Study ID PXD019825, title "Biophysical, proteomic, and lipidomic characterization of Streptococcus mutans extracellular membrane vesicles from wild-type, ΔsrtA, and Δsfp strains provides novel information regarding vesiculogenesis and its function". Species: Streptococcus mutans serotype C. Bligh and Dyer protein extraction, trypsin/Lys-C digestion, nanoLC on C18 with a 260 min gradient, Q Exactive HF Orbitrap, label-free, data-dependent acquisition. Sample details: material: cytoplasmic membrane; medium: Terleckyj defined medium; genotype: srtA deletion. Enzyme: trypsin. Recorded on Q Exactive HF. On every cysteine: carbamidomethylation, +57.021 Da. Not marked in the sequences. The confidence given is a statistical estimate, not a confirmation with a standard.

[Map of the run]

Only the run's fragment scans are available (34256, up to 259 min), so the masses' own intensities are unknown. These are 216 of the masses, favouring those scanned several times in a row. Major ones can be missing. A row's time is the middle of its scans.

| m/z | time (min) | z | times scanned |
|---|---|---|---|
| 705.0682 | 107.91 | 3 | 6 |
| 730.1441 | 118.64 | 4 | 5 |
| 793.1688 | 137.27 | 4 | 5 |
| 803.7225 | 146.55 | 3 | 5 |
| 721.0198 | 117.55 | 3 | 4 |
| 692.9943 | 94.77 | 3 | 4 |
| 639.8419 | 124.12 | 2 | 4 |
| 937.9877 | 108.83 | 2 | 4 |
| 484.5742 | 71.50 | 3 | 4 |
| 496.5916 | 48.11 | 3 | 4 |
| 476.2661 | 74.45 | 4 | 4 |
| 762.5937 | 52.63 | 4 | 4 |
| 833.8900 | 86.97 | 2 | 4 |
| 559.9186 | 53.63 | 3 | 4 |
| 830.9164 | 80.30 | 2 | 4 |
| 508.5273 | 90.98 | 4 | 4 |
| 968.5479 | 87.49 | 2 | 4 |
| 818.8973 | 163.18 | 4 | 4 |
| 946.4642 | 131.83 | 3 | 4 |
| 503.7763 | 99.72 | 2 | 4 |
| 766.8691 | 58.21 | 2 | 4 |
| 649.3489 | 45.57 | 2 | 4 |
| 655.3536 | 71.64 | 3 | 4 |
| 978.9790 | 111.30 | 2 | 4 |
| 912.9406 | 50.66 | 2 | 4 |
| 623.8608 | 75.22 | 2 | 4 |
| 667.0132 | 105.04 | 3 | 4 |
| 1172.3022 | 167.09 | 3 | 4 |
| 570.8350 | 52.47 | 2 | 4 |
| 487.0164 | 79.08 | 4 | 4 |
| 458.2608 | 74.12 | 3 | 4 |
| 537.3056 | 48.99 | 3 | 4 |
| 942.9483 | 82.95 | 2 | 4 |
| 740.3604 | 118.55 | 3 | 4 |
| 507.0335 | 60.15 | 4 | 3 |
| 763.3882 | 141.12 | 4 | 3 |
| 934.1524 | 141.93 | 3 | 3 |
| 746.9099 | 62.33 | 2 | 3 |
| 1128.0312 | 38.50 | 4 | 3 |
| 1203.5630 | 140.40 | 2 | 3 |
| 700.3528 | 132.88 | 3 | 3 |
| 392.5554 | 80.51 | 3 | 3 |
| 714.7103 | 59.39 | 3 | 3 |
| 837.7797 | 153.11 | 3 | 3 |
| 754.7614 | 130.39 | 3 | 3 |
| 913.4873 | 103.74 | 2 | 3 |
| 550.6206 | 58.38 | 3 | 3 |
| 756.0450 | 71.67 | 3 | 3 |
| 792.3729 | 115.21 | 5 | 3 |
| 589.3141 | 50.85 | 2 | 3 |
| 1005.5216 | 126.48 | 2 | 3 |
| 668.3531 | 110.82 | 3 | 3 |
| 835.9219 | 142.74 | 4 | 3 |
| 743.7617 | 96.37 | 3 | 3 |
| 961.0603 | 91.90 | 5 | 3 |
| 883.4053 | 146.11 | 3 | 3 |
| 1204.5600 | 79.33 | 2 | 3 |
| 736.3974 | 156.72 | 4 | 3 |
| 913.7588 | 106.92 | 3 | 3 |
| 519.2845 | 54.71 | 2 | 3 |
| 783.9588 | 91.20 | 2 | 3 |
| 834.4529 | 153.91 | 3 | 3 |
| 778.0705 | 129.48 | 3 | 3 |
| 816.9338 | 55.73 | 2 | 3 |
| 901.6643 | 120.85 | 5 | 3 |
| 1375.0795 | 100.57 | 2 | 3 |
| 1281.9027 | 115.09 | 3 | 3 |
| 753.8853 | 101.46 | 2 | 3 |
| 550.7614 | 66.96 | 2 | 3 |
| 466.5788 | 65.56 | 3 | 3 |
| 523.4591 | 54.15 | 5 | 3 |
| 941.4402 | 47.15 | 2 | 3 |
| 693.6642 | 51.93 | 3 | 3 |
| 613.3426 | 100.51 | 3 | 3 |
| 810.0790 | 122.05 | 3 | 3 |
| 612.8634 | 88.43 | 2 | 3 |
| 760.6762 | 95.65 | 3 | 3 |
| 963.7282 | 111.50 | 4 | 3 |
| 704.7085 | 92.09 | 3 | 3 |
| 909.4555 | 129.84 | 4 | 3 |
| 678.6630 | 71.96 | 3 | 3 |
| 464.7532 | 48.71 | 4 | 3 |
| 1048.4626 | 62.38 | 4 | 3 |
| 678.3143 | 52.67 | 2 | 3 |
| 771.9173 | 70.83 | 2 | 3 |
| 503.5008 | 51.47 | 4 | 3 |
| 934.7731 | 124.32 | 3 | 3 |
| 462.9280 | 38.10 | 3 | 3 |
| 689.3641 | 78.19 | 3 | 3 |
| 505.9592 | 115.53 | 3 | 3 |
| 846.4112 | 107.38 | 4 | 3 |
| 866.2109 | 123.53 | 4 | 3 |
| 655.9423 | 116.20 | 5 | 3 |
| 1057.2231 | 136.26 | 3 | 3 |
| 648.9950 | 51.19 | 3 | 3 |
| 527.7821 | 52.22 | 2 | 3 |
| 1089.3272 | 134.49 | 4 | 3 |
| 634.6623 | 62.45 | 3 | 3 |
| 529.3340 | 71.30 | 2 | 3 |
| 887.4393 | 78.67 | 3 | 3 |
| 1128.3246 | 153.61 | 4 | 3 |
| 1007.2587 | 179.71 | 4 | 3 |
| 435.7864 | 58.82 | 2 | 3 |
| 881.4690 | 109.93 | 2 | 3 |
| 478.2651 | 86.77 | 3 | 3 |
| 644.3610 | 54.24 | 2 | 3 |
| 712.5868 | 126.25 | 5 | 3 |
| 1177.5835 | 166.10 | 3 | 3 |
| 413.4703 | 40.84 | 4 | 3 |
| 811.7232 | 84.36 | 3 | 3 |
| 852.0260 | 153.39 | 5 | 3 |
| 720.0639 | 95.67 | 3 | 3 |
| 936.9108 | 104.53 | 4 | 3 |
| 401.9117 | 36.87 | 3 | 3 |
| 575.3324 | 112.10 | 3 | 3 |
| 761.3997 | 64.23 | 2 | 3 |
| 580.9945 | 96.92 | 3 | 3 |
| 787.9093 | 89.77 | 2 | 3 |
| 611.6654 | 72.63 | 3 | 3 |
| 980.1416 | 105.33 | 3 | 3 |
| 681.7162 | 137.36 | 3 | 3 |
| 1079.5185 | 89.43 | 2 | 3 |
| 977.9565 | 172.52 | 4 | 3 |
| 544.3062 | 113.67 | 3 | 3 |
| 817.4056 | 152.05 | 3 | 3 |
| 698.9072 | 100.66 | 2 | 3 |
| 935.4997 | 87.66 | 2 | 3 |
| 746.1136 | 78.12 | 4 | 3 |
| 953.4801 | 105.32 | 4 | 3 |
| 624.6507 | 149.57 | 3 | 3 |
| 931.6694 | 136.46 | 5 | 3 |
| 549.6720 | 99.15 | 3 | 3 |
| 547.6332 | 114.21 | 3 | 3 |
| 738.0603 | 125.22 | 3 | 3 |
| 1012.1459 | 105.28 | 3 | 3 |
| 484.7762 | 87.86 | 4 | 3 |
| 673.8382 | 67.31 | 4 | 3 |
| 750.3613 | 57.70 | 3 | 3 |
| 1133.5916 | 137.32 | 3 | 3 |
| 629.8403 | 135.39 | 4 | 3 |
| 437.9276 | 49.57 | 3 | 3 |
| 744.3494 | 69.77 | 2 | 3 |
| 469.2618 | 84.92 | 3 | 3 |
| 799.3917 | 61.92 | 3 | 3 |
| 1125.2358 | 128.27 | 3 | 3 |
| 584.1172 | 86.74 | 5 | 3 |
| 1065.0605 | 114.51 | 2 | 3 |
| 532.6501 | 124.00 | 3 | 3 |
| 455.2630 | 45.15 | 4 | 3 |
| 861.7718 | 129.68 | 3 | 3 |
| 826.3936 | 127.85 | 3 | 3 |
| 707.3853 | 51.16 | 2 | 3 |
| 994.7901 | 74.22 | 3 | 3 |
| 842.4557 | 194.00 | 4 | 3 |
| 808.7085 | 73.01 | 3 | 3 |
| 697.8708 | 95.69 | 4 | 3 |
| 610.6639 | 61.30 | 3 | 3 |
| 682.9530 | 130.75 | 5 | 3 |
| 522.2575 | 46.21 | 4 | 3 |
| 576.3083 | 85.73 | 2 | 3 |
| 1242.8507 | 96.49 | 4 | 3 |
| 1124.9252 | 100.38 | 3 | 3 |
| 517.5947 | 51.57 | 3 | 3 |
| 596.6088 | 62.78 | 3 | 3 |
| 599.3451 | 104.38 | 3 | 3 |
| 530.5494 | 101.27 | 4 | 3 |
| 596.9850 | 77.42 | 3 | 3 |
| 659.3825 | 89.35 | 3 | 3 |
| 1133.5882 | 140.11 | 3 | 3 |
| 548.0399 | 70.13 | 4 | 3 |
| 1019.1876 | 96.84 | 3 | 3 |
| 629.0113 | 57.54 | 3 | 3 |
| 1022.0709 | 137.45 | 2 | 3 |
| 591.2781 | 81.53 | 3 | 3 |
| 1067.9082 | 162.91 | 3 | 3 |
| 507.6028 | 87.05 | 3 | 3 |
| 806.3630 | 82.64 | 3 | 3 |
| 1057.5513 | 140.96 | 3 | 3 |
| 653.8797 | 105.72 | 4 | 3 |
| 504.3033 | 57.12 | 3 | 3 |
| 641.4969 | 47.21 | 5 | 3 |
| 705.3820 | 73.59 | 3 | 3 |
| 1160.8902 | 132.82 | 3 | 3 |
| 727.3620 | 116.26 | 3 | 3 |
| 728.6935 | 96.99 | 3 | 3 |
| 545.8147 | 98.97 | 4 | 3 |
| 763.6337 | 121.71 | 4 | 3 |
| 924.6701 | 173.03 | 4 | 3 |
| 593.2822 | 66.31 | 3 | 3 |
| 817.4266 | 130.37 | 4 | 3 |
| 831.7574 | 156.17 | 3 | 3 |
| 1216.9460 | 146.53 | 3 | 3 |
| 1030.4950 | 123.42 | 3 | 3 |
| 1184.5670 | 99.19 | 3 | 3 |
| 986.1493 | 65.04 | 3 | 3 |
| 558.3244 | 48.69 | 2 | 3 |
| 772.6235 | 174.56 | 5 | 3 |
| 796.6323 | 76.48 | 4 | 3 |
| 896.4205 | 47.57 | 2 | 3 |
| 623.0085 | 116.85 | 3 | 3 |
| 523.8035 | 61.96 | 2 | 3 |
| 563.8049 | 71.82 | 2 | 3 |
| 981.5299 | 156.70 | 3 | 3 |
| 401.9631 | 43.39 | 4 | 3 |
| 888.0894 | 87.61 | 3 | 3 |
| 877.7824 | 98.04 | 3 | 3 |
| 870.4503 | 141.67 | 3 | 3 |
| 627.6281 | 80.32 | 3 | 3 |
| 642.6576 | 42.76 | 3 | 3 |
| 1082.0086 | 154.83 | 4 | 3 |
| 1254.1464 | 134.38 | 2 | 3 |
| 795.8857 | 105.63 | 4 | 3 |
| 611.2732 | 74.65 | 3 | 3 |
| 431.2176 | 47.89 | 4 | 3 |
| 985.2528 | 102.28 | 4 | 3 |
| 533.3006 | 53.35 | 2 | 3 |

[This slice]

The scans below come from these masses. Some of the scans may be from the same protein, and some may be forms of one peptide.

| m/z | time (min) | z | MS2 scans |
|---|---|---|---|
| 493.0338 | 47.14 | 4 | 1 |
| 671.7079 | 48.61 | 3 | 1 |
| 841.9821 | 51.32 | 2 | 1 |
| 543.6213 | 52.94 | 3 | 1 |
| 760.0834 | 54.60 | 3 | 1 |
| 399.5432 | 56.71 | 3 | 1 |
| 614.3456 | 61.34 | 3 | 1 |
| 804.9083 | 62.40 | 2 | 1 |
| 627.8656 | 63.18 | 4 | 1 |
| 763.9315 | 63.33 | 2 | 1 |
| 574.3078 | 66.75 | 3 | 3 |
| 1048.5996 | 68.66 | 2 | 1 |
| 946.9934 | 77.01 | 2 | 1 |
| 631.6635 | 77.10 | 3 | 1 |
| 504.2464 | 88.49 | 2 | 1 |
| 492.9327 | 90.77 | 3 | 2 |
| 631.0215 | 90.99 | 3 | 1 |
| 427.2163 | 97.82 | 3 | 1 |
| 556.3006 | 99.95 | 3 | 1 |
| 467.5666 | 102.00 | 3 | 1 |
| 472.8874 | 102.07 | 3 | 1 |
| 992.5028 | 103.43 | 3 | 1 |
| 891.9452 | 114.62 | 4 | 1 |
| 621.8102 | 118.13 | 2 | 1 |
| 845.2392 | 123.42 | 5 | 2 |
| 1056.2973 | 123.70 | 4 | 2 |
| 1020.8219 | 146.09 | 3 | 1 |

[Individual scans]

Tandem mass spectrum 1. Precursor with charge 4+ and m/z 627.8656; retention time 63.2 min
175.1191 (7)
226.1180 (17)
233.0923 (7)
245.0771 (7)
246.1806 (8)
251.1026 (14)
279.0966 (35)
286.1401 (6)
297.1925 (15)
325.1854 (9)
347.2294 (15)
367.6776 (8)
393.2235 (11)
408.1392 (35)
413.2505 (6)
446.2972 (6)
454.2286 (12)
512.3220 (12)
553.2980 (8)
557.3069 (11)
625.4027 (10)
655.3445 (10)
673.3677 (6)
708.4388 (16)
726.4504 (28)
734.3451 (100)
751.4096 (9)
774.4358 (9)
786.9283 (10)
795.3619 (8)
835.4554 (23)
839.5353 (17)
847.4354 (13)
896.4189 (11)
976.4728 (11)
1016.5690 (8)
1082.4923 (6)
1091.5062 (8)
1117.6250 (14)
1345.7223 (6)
Top candidate: IGNKVITLPAGVEVTNKDNVVTVK, 99%
Peak annotations: internal-PAG = 226.1180 | y2 = 246.1806 | internal-GVE = 286.1401 | internal-PAGV = 325.1854 | y3 = 347.2294 | b4 = 413.2505 | y4 = 446.2972 | internal-PAGVE = 454.2286 | b5 = 512.3220 | internal-PAGVEV = 553.2980 | y16^3+ = 557.3069 | b6 = 625.4027 | y12^2+ = 673.3677 | b7-18 = 708.4388 | b7 = 726.4504 | y14^2+ = 751.4096 | y7 = 774.4358 | y15^2+ = 786.9283 | y16^2+ = 835.4554 | b8 = 839.5353 | y9 = 1016.5690 | y10 = 1117.6250 | y12 = 1345.7223
Probable co-eluting peptide: YDELPEDAFR, charge 2, m/z 627.78; its peaks: y1 = 175.1191 | b2 = 279.0966 | y3 = 393.2235 | b3 = 408.1392 | y6 = 734.3451 | y7 = 847.4354 | y8 = 976.4728 | y9 = 1091.5062

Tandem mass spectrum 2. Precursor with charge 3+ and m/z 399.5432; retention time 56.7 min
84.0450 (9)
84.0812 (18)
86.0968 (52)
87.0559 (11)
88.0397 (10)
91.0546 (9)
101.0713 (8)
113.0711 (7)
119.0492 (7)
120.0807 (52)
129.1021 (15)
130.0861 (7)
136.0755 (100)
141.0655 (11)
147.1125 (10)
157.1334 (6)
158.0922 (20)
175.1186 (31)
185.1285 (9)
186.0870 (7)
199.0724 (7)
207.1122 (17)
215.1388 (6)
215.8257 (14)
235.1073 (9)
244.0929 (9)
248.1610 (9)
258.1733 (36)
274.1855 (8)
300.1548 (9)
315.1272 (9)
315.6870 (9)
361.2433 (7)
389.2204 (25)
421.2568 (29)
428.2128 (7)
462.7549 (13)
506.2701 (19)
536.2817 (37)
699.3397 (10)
Top candidate: NASFFDALRR, 99%
Peak annotations: imm L/I = 86.0968 | a1 = 87.0559 | imm D = 88.0397 | imm F = 120.0807 | a2 = 158.0922 | y1 = 175.1186 | b2 = 186.0870 | y4^2+ = 258.1733 | internal-DAL = 300.1548 | y5^2+ = 315.6870 | y6^2+ = 389.2204 | y7^2+ = 462.7549 | y8^2+ = 506.2701

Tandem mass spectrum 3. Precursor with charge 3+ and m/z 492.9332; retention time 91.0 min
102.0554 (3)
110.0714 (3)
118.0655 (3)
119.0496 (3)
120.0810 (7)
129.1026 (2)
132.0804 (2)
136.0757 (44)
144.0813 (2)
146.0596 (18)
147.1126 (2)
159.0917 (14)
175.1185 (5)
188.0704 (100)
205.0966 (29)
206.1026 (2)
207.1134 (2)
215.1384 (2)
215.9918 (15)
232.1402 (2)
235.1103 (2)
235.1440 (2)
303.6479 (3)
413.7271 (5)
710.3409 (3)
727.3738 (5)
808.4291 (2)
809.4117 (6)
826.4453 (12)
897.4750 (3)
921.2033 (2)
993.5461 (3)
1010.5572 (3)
Top candidate: QKNIGGEVIAYVW, 90%
Peak annotations: imm E = 102.0554 | b2-18^2+ = 120.0810 | imm Y = 136.0757 | imm W = 159.0917 | y1 = 205.0966 | y1 isotope = 206.1026 | internal-AY-28 = 207.1134 | internal-AY = 235.1103 | b8^2+ = 413.7271 | b7-17 = 710.3409 | b7 = 727.3738 | b8-18 = 808.4291 | b8-17 = 809.4117 | b8 = 826.4453 | b10-17 = 993.5461 | b10 = 1010.5572

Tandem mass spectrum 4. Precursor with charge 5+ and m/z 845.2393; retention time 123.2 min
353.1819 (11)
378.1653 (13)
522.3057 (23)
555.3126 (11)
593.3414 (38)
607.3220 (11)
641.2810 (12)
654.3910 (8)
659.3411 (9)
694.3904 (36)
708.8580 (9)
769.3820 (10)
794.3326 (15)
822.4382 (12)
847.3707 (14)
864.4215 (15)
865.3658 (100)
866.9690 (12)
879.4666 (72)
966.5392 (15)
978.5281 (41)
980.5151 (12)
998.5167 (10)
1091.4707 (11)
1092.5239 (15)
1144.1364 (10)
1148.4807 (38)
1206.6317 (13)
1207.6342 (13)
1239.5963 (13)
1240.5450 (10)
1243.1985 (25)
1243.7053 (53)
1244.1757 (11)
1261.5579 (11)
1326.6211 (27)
Top candidate: SHPDEVEAPEGITFEVPTATAIVVNGINKEVVGQTAAYIR, 90%
Peak annotations: internal-TFE = 378.1653 | y4 = 522.3057 | internal-PTATAI = 555.3126 | y5 = 593.3414 | internal-PDEVEA = 641.2810 | y6 = 694.3904 | b7 = 794.3326 | y7 = 822.4382 | b8-18 = 847.3707 | b8 = 865.3658 | y16^2+ = 866.9690 | y8 = 879.4666 | y9 = 978.5281 | b10 = 1091.4707 | y22^2+ = 1144.1364 | b11 = 1148.4807 | y11 = 1206.6317 | y11 isotope = 1207.6342 | y24^2+ = 1243.1985 | y24^2+ isotope = 1243.7053 | b12 = 1261.5579

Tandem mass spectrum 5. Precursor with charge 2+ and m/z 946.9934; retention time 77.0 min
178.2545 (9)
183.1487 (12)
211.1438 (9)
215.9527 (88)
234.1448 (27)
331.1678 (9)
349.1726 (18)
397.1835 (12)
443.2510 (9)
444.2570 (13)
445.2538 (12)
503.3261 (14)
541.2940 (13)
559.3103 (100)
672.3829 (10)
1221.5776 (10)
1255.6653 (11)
Top candidate: LPGNQQGTYVYLPIDSK, 90%
Peak annotations: a2 = 183.1487 | b2 = 211.1438 | y2 = 234.1448 | y3-18 = 331.1678 | y3 = 349.1726 | internal-PGNQ = 397.1835 | y5-18 = 541.2940 | y5 = 559.3103 | y6 = 672.3829 | b11 = 1221.5776 | y11 = 1255.6653

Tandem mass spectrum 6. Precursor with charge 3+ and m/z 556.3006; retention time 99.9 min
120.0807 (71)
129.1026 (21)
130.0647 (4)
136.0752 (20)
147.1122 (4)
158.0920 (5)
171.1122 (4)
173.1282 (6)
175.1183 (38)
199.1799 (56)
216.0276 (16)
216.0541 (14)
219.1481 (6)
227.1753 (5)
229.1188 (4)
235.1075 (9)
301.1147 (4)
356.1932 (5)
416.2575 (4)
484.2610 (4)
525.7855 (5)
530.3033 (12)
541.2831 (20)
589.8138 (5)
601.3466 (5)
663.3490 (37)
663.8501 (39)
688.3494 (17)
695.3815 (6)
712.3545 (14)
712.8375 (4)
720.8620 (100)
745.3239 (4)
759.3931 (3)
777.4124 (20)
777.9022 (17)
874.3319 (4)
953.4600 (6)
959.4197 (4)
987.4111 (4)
Top candidate: unidentified

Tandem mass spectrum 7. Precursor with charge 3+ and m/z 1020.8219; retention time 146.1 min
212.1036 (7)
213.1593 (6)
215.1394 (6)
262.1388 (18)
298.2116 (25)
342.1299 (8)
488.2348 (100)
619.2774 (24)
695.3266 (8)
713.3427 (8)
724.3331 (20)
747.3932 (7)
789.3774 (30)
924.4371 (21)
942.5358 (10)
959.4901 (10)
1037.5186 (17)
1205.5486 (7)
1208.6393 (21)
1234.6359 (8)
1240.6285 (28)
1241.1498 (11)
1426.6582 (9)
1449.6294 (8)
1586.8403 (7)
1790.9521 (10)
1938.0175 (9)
Top candidate: QAVDAIDPNILLYGEGWDMGIGLMPEDK, 90%
Peak annotations: internal-PN = 212.1036 | y2 = 262.1388 | internal-PED = 342.1299 | y4 = 488.2348 | y5 = 619.2774 | b7-18 = 695.3266 | b7 = 713.3427 | y7 = 789.3774 | b9 = 924.4371 | y9 = 959.4901 | b10 = 1037.5186 | y11 = 1205.5486
Probable co-eluting peptide: AIIVADPGM(ox)LQFGFVDTVLAQLSLRDEK, charge 3, m/z 1021.54; its peaks: b3 = 298.2116 | y6 = 747.3932 | y16 = 1790.9521 | y17 = 1938.0175

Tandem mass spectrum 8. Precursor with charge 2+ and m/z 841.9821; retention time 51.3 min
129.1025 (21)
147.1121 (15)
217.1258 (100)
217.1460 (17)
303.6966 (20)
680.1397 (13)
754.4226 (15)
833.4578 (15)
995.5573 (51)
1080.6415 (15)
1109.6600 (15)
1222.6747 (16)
Top candidate: RLEQINLQLNQSVK, 90%
Peak annotations: y1-18 = 129.1025 | y1 = 147.1121 | b6 = 754.4226 | parent-17^2+ = 833.4578 | b8 = 995.5573 | b10 = 1222.6747

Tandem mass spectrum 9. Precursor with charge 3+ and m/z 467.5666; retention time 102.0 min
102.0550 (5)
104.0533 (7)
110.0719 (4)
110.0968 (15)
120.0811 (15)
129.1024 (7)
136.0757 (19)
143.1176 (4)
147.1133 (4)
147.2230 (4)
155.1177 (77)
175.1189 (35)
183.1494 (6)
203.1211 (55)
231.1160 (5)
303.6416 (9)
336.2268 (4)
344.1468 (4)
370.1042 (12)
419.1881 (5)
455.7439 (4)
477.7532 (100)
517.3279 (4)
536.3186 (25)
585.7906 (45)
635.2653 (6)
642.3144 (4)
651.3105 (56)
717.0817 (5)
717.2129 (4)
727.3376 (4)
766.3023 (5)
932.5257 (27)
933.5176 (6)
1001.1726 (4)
Top candidate: VMTDPIADFLTR, carrying a sodium ion in place of a proton (+21.982 Da) at an undetermined site, 40%; else anything else, 60%
Peak annotations: imm M = 104.0533 | imm F = 120.0811 | y1 = 175.1189 | a2 = 203.1211 | b2 = 231.1160 | internal-PIAD(na) = 419.1881 | y8^2+ = 477.7532 | y4 = 536.3186 | y10^2+ = 585.7906 | y11^2+ = 651.3105 | y6-17 = 727.3376

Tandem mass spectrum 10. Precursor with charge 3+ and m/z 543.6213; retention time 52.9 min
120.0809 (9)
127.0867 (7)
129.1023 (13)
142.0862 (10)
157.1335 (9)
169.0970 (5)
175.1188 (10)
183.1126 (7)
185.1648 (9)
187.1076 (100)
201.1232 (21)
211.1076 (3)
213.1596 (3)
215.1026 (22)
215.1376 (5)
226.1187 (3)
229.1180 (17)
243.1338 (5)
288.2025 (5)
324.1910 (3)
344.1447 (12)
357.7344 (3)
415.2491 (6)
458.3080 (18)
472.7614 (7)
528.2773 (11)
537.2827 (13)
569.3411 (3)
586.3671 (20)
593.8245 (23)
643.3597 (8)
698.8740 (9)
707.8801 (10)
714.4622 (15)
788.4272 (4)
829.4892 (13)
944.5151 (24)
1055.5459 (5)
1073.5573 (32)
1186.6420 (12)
Top candidate: DVEVIEDDKQGIIR, 99%
Peak annotations: y1 = 175.1188 | internal-VI-28 = 185.1648 | a2 = 187.1076 | internal-VE-28 = 201.1232 | internal-VE-18 = 211.1076 | internal-VI = 213.1596 | b2 = 215.1026 | internal-IE-28 = 215.1376 | internal-VE = 229.1180 | internal-IE = 243.1338 | y2 = 288.2025 | b3 = 344.1447 | y6^2+ = 357.7344 | y7^2+ = 415.2491 | y4 = 458.3080 | y8^2+ = 472.7614 | y9-18^2+ = 528.2773 | y9^2+ = 537.2827 | y5-17 = 569.3411 | y5 = 586.3671 | y10^2+ = 593.8245 | y11^2+ = 643.3597 | y12-18^2+ = 698.8740 | y12^2+ = 707.8801 | y6 = 714.4622 | y7 = 829.4892 | y8 = 944.5151 | y9-18 = 1055.5459 | y9 = 1073.5573 | y10 = 1186.6420

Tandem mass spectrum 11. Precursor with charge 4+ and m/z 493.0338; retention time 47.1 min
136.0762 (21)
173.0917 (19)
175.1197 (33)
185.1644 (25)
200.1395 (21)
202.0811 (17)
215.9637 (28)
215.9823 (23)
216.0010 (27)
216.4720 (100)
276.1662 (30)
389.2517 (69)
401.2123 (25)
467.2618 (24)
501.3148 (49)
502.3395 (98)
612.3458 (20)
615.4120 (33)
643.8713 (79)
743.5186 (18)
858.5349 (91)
Top candidate: KQLNQASNNIDKLLITR, 99%
Peak annotations: y1 = 175.1197 | internal-SN = 202.0811 | y2 = 276.1662 | y3 = 389.2517 | b4-17 = 467.2618 | y4 = 502.3395 | b5 = 612.3458 | y5 = 615.4120 | y11^2+ = 643.8713 | y6 = 743.5186 | y7 = 858.5349

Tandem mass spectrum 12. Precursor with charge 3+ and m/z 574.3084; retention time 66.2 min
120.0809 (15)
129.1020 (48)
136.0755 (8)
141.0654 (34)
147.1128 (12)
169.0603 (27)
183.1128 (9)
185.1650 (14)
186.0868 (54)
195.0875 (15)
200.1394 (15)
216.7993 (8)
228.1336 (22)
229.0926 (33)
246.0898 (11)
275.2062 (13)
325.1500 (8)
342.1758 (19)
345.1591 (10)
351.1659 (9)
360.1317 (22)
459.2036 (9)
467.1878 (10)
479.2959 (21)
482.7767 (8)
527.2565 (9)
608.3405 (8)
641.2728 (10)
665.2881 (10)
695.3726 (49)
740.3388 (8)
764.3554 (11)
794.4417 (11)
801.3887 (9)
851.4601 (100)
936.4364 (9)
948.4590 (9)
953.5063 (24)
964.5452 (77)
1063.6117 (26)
Top candidate: ANLNNMVIGVSEGFKK, 99%
Peak annotations: imm F = 120.0809 | y1-18 = 129.1020 | y1 = 147.1128 | b2-17 = 169.0603 | b2 = 186.0868 | internal-NL-28 = 200.1394 | internal-NL = 228.1336 | internal-NN = 229.0926 | internal-NM = 246.0898 | y2 = 275.2062 | internal-NLN = 342.1758 | internal-NMV = 345.1591 | internal-NNM = 360.1317 | internal-NNMV = 459.2036 | y4 = 479.2959 | y9^2+ = 482.7767 | b5 = 527.2565 | y5 = 608.3405 | b6-17 = 641.2728 | y6 = 695.3726 | b7-17 = 740.3388 | y7 = 794.4417 | y8 = 851.4601 | y9 = 964.5452 | y10 = 1063.6117
Probable co-eluting peptide: TPHEEAVLNNIQFMESVHAK, charge 4, m/z 574.29; its peaks: b6 = 665.2881 | b7 = 764.3554 | y7 = 801.3887 | y8 = 948.4590

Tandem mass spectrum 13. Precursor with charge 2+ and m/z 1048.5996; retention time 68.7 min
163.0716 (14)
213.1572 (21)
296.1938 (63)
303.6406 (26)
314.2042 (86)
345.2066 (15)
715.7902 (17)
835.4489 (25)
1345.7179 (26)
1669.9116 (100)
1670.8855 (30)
Compared with scan 1, this peptide measures about 412.25 Da lighter. The peaks in common include scan 1's y12 and y16^2+. Shifted by that mass: that scan's b6 to 213.1572 (b2 here), b7 to 314.2042 (b3 here).
Top candidate: VITLPAGVEVTNKDNVVTVK, 60%; else anything else, 40%
Peak annotations: b2 = 213.1572 | b3-18 = 296.1938 | b3 = 314.2042 | y16^2+ = 835.4489 | y12 = 1345.7179 | y16 = 1669.9116

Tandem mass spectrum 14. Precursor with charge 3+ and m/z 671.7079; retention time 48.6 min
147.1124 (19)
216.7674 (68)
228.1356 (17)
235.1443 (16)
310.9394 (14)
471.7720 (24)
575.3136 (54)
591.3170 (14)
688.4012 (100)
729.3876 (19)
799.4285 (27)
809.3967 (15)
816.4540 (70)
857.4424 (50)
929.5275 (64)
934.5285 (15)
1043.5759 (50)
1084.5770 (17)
Top candidate: SDKRLEQINLQLNQSVK, 99%
Peak annotations: y1 = 147.1124 | internal-IN = 228.1356 | y5 = 575.3136 | y6 = 688.4012 | b6 = 729.3876 | y7-17 = 799.4285 | y7 = 816.4540 | b7 = 857.4424 | y8 = 929.5275 | y9 = 1043.5759 | b9 = 1084.5770

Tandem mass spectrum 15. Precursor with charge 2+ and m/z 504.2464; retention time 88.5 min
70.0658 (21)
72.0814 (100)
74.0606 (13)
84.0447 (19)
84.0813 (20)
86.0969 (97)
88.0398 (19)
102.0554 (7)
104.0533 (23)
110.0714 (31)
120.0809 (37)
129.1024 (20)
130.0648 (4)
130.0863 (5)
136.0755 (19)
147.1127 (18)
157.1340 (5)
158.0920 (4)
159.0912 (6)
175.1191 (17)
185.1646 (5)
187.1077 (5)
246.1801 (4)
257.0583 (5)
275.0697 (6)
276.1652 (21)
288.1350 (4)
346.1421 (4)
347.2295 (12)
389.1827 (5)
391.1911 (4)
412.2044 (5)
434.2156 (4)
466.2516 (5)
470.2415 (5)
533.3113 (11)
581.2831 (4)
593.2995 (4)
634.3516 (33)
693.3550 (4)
Top candidate: no peptide assigned

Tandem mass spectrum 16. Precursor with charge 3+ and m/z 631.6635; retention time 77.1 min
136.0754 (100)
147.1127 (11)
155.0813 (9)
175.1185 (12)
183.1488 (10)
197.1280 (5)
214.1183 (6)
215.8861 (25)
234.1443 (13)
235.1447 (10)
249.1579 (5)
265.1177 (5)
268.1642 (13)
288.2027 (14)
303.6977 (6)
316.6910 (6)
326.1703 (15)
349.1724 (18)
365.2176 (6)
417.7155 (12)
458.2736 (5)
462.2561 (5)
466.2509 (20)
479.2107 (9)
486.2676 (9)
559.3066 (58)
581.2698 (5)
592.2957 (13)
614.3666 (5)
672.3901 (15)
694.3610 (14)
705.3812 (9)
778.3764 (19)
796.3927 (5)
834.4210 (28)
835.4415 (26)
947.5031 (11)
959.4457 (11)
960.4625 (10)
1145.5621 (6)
The same neutral mass as scan 5, in a different charge state and at about the same time. Recurring here: that scan's y2, y3, y5 and y6.
Top candidate: LPGNQQGTYVYLPIDSK, 99%
Peak annotations: imm Y = 136.0754 | y1 = 147.1127 | internal-PG = 155.0813 | a2 = 183.1488 | y2 = 234.1443 | internal-TY = 265.1177 | b3 = 268.1642 | internal-PID = 326.1703 | y3 = 349.1724 | y4 = 462.2561 | y5 = 559.3066 | y6 = 672.3901 | b8-18 = 778.3764 | b8 = 796.3927 | y7 = 835.4415 | b9 = 959.4457
Probable co-eluting peptide: FGHHIIEIESVPGIFAK, charge 3, m/z 632.01; its peaks: y3 = 365.2176 | b4 = 479.2107 | b5 = 592.2957 | b6 = 705.3812 | b7 = 834.4210 | b8 = 947.5031

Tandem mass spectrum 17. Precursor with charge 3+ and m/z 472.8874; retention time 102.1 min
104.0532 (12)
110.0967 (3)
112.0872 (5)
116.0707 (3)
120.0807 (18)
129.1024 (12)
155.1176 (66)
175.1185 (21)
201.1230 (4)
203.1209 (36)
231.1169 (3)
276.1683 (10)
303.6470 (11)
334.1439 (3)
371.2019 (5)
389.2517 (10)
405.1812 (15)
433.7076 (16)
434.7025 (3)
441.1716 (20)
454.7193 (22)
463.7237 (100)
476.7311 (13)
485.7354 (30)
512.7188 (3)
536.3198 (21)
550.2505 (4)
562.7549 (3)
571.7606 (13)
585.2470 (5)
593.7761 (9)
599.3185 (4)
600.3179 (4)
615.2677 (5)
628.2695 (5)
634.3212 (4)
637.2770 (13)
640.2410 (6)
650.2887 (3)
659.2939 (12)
Top candidate: VMTDPIADFLTR + a calcium ion in place of two protons (+37.947 Da) (site open), 90%
Peak annotations: imm M = 104.0532 | imm R-17 = 112.0872 | imm F = 120.0807 | y1 = 175.1185 | a2 = 203.1209 | b2 = 231.1169 | y2 = 276.1683 | y3 = 389.2517 | y8-18^2+ = 476.7311 | y8^2+ = 485.7354 | y4 = 536.3198 | y10^2+ = 593.7761 | y11-18^2+ = 650.2887 | y11^2+ = 659.2939

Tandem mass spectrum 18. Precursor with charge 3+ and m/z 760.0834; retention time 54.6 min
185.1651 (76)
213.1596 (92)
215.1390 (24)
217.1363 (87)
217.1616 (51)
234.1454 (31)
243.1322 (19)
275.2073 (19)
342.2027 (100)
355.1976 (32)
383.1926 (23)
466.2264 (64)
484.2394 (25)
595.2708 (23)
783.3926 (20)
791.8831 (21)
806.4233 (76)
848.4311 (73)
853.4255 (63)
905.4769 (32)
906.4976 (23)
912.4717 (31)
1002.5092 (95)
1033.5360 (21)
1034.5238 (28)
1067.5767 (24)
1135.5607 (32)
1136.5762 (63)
Top candidate: VIEIKIEGTEVTLHRPNDSK, 90%
Peak annotations: a2 = 185.1651 | b2 = 213.1596 | internal-TL = 215.1390 | y2 = 234.1454 | internal-IE = 243.1322 | b3 = 342.2027 | y14-17^2+ = 783.3926 | y14^2+ = 791.8831 | y15^2+ = 848.4311 | y7 = 853.4255 | y16^2+ = 912.4717 | y18^2+ = 1033.5360 | y9 = 1067.5767

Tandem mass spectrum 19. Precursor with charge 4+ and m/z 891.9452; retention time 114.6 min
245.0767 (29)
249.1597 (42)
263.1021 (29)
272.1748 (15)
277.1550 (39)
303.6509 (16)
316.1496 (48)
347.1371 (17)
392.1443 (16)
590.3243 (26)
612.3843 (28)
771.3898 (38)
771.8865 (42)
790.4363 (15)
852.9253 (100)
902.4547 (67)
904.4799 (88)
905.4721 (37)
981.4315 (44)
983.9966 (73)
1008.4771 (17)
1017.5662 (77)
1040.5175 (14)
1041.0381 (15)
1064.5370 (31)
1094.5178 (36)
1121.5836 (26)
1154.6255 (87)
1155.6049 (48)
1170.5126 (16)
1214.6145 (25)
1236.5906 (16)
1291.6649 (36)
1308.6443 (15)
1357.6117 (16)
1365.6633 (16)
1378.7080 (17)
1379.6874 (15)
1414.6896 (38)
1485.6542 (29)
Top candidate: MSAGIYIVNTSWLIEQMEKEN(deam)QKEEPINLR, 25%; else MSAGIYIVNTSWLIEQMEKENQ(deam)KEEPINLR, 15%; else MSAGIYIVNTSWLIEQ(deam)MEKENQKEEPINLR, 10%; else anything else, 50%
Localization is not certain.
Peak annotations for the first candidate: b4 = 347.1371 | y5 = 612.3843 | y16^2+ = 1008.4771 | y18^2+ = 1121.5836 | y19^2+ = 1214.6145 | y21^2+ = 1308.6443 | y22^2+ = 1365.6633

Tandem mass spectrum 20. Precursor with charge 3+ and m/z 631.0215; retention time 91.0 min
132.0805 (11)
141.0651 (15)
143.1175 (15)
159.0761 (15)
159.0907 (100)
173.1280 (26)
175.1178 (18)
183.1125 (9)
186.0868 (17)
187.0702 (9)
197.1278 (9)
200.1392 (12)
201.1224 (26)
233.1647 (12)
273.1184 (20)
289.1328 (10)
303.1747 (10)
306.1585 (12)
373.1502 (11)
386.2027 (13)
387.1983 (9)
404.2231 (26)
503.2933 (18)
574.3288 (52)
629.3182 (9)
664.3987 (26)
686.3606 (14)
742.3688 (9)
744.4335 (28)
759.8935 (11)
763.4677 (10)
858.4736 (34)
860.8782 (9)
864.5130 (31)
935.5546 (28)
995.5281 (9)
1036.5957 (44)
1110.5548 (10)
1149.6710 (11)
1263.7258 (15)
Top candidate: LSGQLENLTATVFELKK, 99%
Peak annotations: a2 = 173.1280 | b2-18 = 183.1125 | b2 = 201.1224 | internal-SGQ = 273.1184 | b4 = 386.2027 | y5 = 664.3987 | b7 = 742.3688 | y6 = 763.4677 | y7 = 864.5130 | y8 = 935.5546 | y9 = 1036.5957 | y10 = 1149.6710 | y11 = 1263.7258
Probable co-eluting peptide: GEWFLFDHNGIAVTGAR, charge 3, m/z 630.65; its peaks: y1 = 175.1178 | b2 = 187.0702 | y3 = 303.1747 | b3 = 373.1502 | y4 = 404.2231 | y5 = 503.2933 | y6 = 574.3288 | y8 = 744.4335 | y9 = 858.4736 | y10 = 995.5281 | y11 = 1110.5548

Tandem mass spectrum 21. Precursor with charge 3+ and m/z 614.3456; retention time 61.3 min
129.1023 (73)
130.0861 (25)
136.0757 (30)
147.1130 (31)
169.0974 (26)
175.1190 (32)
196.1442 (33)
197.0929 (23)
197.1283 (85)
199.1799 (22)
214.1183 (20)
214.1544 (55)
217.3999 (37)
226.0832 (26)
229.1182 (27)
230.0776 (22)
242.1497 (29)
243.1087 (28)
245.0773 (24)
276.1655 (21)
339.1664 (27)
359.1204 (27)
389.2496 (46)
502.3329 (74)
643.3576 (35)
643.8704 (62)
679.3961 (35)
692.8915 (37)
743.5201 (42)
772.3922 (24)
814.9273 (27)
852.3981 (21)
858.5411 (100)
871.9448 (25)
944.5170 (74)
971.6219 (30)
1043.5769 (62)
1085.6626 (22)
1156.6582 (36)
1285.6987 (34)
Compared with scan 11, the neutral mass is about 128.09 Da lighter. Recurring here: that scan's y1, y2, y3, y4, y6, y7 and y11^2+.
Top candidate: QLNQASNNIDKLLITR, 99%
Peak annotations: y1 = 175.1190 | a2 = 214.1544 | b2 = 242.1497 | y2 = 276.1655 | b3-17 = 339.1664 | y3 = 389.2496 | y4 = 502.3329 | y11^2+ = 643.8704 | y12^2+ = 679.3961 | y6 = 743.5201 | b8-18 = 852.3981 | y7 = 858.5411 | y8 = 971.6219 | y9 = 1085.6626

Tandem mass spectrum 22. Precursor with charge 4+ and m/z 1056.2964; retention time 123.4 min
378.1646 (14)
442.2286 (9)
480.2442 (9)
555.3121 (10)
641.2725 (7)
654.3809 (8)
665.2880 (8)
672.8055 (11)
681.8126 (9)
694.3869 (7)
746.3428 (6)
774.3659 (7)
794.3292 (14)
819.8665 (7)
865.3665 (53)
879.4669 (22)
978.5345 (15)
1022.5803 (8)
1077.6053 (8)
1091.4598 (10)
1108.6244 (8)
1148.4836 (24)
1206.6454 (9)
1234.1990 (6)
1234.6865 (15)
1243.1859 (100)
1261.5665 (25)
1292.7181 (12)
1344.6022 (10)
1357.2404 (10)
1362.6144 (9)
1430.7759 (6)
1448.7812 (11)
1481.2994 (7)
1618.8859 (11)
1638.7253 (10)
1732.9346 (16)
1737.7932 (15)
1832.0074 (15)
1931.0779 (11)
Same neutral mass as scan 4, in a different charge state and at about the same time. Shared peaks include scan 4's b10, b11, b12, y6, y8, y9, y11 and y24^2+.
Top candidate: SHPDEVEAPEGITFEVPTATAIVVNGINKEVVGQTAAYIR, 99%
Peak annotations: internal-TFE = 378.1646 | internal-PTATA = 442.2286 | internal-PTATAI = 555.3121 | internal-PDEVEA = 641.2725 | b6 = 665.2880 | b13-18^2+ = 672.8055 | b13^2+ = 681.8126 | y6 = 694.3869 | b14-18^2+ = 746.3428 | b7 = 794.3292 | b15^2+ = 819.8665 | b8 = 865.3665 | y8 = 879.4669 | y9 = 978.5345 | y19^2+ = 1022.5803 | y10 = 1077.6053 | b10 = 1091.4598 | y21^2+ = 1108.6244 | b11 = 1148.4836 | y11 = 1206.6454 | y24-17^2+ = 1234.6865 | y24^2+ = 1243.1859 | b12 = 1261.5665 | y25^2+ = 1292.7181 | b13-18 = 1344.6022 | y26^2+ = 1357.2404 | b13 = 1362.6144 | y27^2+ = 1430.7759 | y13 = 1448.7812 | y28^2+ = 1481.2994 | y15 = 1618.8859 | b15 = 1638.7253 | y16 = 1732.9346 | b16 = 1737.7932 | y17 = 1832.0074 | y18 = 1931.0779

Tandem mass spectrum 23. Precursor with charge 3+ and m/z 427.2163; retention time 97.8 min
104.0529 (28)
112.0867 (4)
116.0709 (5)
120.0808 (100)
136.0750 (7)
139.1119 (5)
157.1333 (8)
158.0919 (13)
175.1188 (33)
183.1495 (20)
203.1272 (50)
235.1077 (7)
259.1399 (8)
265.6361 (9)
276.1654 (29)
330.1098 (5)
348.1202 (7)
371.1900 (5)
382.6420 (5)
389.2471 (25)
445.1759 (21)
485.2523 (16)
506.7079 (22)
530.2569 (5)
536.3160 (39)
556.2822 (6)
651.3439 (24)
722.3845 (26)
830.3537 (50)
Relative to scan 17, the neutral mass is about 137.01 Da lighter. The peaks in common include scan 17's y1, y2, y3 and y4.
Top candidate: MTDPIADFLTR, 99%
Peak annotations: imm M = 104.0529 | imm R-17 = 112.0867 | imm F = 120.0808 | y1-17 = 158.0919 | y1 = 175.1188 | y2-17 = 259.1399 | y2 = 276.1654 | b3-18 = 330.1098 | b3 = 348.1202 | y3 = 389.2471 | b4 = 445.1759 | y4 = 536.3160 | y5 = 651.3439 | y6 = 722.3845

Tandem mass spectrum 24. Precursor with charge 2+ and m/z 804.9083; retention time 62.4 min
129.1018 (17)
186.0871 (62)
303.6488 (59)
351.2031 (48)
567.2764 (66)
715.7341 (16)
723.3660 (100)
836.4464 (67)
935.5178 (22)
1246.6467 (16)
Top candidate: ANLNNM(ox)VIGVSEGFK, 90%
Peak annotations: y1-18 = 129.1018 | b2 = 186.0871 | y3 = 351.2031 | y5 = 567.2764 | y7 = 723.3660 | y8 = 836.4464 | y9 = 935.5178 | y12-64 = 1246.6467

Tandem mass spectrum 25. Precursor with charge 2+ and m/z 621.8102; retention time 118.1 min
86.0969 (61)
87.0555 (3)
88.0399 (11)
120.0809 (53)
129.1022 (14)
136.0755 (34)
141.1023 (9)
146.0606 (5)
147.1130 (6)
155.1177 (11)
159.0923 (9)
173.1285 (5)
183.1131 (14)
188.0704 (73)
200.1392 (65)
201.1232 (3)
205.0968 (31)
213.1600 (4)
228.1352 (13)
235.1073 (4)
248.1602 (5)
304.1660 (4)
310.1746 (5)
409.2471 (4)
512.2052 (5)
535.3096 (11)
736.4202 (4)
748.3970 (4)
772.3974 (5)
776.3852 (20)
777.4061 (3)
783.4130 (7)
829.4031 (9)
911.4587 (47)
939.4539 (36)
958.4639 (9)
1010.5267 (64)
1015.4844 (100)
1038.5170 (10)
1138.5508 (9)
Top candidate: NIGGEVIAYVW + a sodium ion in place of a proton (+21.982 Da) (site open), 90%
Peak annotations: imm L/I = 86.0969 | a1 = 87.0555 | imm Y = 136.0755 | imm W = 159.0923 | a2 = 200.1392 | y1 = 205.0968 | internal-VI = 213.1600 | b2 = 228.1352 | internal-AY = 235.1073 | y2 = 304.1660 | a8 = 748.3970 | b8 = 776.3852 | a9 = 911.4587 | b9 = 939.4539 | y8 = 958.4639 | a10 = 1010.5267 | y9 = 1015.4844 | b10 = 1038.5170

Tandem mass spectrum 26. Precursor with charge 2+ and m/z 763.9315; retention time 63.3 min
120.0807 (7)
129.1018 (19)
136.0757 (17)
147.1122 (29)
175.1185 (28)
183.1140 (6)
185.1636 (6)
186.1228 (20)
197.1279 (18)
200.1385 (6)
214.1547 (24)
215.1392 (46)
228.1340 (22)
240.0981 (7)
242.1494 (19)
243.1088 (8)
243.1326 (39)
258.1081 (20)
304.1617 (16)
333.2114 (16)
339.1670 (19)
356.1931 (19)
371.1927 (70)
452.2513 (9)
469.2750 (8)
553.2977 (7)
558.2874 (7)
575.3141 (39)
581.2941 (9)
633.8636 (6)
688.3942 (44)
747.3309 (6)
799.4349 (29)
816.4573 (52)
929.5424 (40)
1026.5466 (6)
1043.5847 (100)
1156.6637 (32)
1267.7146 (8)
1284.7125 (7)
Against scan 14, this peptide measures about 486.25 Da lighter. Recurring here: scan 14's y1, y5, y6, y7, y8 and y9. Moved by the same mass: that scan's b6 to 243.1326 (b2 here), b7 to 371.1927 (b3 here).
Top candidate: LEQINLQLNQSVK, 99%
Peak annotations: y1-18 = 129.1018 | y1 = 147.1122 | internal-IN-28 = 200.1385 | internal-QI-28 = 214.1547 | a2 = 215.1392 | internal-IN = 228.1340 | internal-EQ-18 = 240.0981 | internal-QI = 242.1494 | internal-NQ = 243.1088 | b2 = 243.1326 | internal-EQ = 258.1081 | y3 = 333.2114 | internal-QIN = 356.1931 | b3 = 371.1927 | internal-QINL = 469.2750 | y5-17 = 558.2874 | y5 = 575.3141 | b5-17 = 581.2941 | y11-18^2+ = 633.8636 | y6 = 688.3942 | y7-17 = 799.4349 | y7 = 816.4573 | y8 = 929.5424 | y9-17 = 1026.5466 | y9 = 1043.5847 | y10 = 1156.6637 | y11-17 = 1267.7146 | y11 = 1284.7125

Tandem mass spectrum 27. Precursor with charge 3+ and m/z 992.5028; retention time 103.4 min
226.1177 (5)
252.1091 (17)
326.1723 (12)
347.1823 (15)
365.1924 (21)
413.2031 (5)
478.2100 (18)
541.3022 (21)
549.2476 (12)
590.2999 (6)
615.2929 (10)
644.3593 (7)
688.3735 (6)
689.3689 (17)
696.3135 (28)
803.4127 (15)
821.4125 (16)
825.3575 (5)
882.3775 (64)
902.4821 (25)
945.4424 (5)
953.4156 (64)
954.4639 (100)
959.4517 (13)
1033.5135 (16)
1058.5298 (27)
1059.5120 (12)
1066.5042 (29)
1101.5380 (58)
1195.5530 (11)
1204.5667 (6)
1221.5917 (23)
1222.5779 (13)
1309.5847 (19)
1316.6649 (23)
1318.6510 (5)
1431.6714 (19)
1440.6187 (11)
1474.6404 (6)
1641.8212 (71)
Relative to scan 5, the neutral mass is about 1082.51 Da heavier. The peaks in common include scan 5's b11. Moved by the same mass: scan 5's y2 to 1316.6649 (y10 here), y3 to 1431.6714 (y11 here), y5 to 1641.8212 (y13 here).
Top candidate: LPGNQQGTYVYLPIDSKFPLENYYR, 90%
Peak annotations: internal-PID = 326.1723 | internal-PIDS = 413.2031 | y4 = 615.2929 | y13^2+ = 821.4125 | y7 = 954.4639 | b9 = 959.4517 | b10 = 1058.5298 | y8 = 1101.5380 | b11-17 = 1204.5667 | b11 = 1221.5917 | y10 = 1316.6649 | y11 = 1431.6714 | y13 = 1641.8212
Probable co-eluting peptide: HDLPQVNVMNDDGTMNELAGEFAGMDR, charge 3, m/z 992.77; its peaks: y4 = 478.2100 | y5 = 549.2476 | y6 = 696.3135 | y7 = 825.3575 | y8 = 882.3775 | y9 = 953.4156 | y10 = 1066.5042 | y12 = 1309.5847 | y13 = 1440.6187

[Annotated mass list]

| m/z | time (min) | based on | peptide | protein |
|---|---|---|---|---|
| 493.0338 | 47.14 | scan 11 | KQLNQASNNIDKLLITR | rmuC |
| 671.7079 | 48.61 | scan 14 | SDKRLEQINLQLNQSVK | rmuC |
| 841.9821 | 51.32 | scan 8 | RLEQINLQLNQSVK | rmuC |
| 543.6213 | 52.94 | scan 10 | DVEVIEDDKQGIIR | rpsH |
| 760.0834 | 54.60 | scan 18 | VIEIKIEGTEVTLHRPNDSK | rplF |
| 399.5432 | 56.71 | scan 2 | NASFFDALRR | rmuC |
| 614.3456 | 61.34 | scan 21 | QLNQASNNIDKLLITR | rmuC |
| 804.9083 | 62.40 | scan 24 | ANLNNM(ox)VIGVSEGFK | rplF |
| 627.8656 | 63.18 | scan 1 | IGNKVITLPAGVEVTNKDNVVTVK | rplF |
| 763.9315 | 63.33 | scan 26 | LEQINLQLNQSVK | rmuC |
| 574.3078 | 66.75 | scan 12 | ANLNNMVIGVSEGFKK | rplF |
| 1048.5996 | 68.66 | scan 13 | VITLPAGVEVTNKDNVVTVK (uncertain) | rplF, if the peptide is right |
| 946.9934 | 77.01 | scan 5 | LPGNQQGTYVYLPIDSK | rmuC |
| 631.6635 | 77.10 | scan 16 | LPGNQQGTYVYLPIDSK | rmuC |
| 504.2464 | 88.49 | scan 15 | not assigned | - |
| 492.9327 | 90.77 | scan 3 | QKNIGGEVIAYVW | a variant or close relative of rpsH |
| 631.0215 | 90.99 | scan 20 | LSGQLENLTATVFELKK | pulA |
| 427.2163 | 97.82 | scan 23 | MTDPIADFLTR | rpsH |
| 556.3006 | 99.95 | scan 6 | not assigned | - |
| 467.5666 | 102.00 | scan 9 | VMTDPIADFLTR and a sodium ion in place of a proton (+21.982 Da), position not fixed by the fragments (only a guess) | rpsH, if the peptide is right |
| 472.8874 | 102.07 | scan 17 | VMTDPIADFLTR and a calcium ion in place of two protons (+37.947 Da), position not fixed by the fragments | rpsH |
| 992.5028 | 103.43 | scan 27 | LPGNQQGTYVYLPIDSKFPLENYYR | rmuC |
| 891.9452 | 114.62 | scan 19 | MSAGIYIVNTSWLIEQMEKEN(deam)QKEEPINLR (only a guess) | glgD, if the peptide is right |
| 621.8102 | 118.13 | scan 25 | NIGGEVIAYVW and a sodium ion in place of a proton (+21.982 Da), position not fixed by the fragments | a variant or close relative of rpsH |
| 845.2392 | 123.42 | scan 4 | SHPDEVEAPEGITFEVPTATAIVVNGINKEVVGQTAAYIR | rplF |
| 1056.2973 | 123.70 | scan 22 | SHPDEVEAPEGITFEVPTATAIVVNGINKEVVGQTAAYIR | rplF |
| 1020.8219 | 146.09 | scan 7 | QAVDAIDPNILLYGEGWDMGIGLMPEDK | pulA |

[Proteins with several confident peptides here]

- Scans 1, 4, 12, 18, 22 and 24: 5 peptides of Large ribosomal subunit protein uL6 (rplF, Q8DS28). These scans cover residues 4-27, 40-59, 70-85 and 110-149 of its 178 residues. Scan 13 may belong here too.
- Scans 2, 5, 8, 11, 14, 16, 21, 26 and 27: 8 peptides of DNA recombination protein RmuC (rmuC, A0AAX1K0M4). These scans cover residues 93-109, 220-244, 305-314 and 372-388 of its 424 residues.
- Scans 3, 10, 17, 23 and 25: 5 peptides of Small ribosomal subunit protein uS8 (rpsH, Q8DS27) or of its close relatives. Scan 9 may belong here too.
- Scans 7 and 20: 2 peptides of pullulanase (pulA, A0AAX1K2T8). These scans cover residues 477-504 and 755-771 of its 771 residues.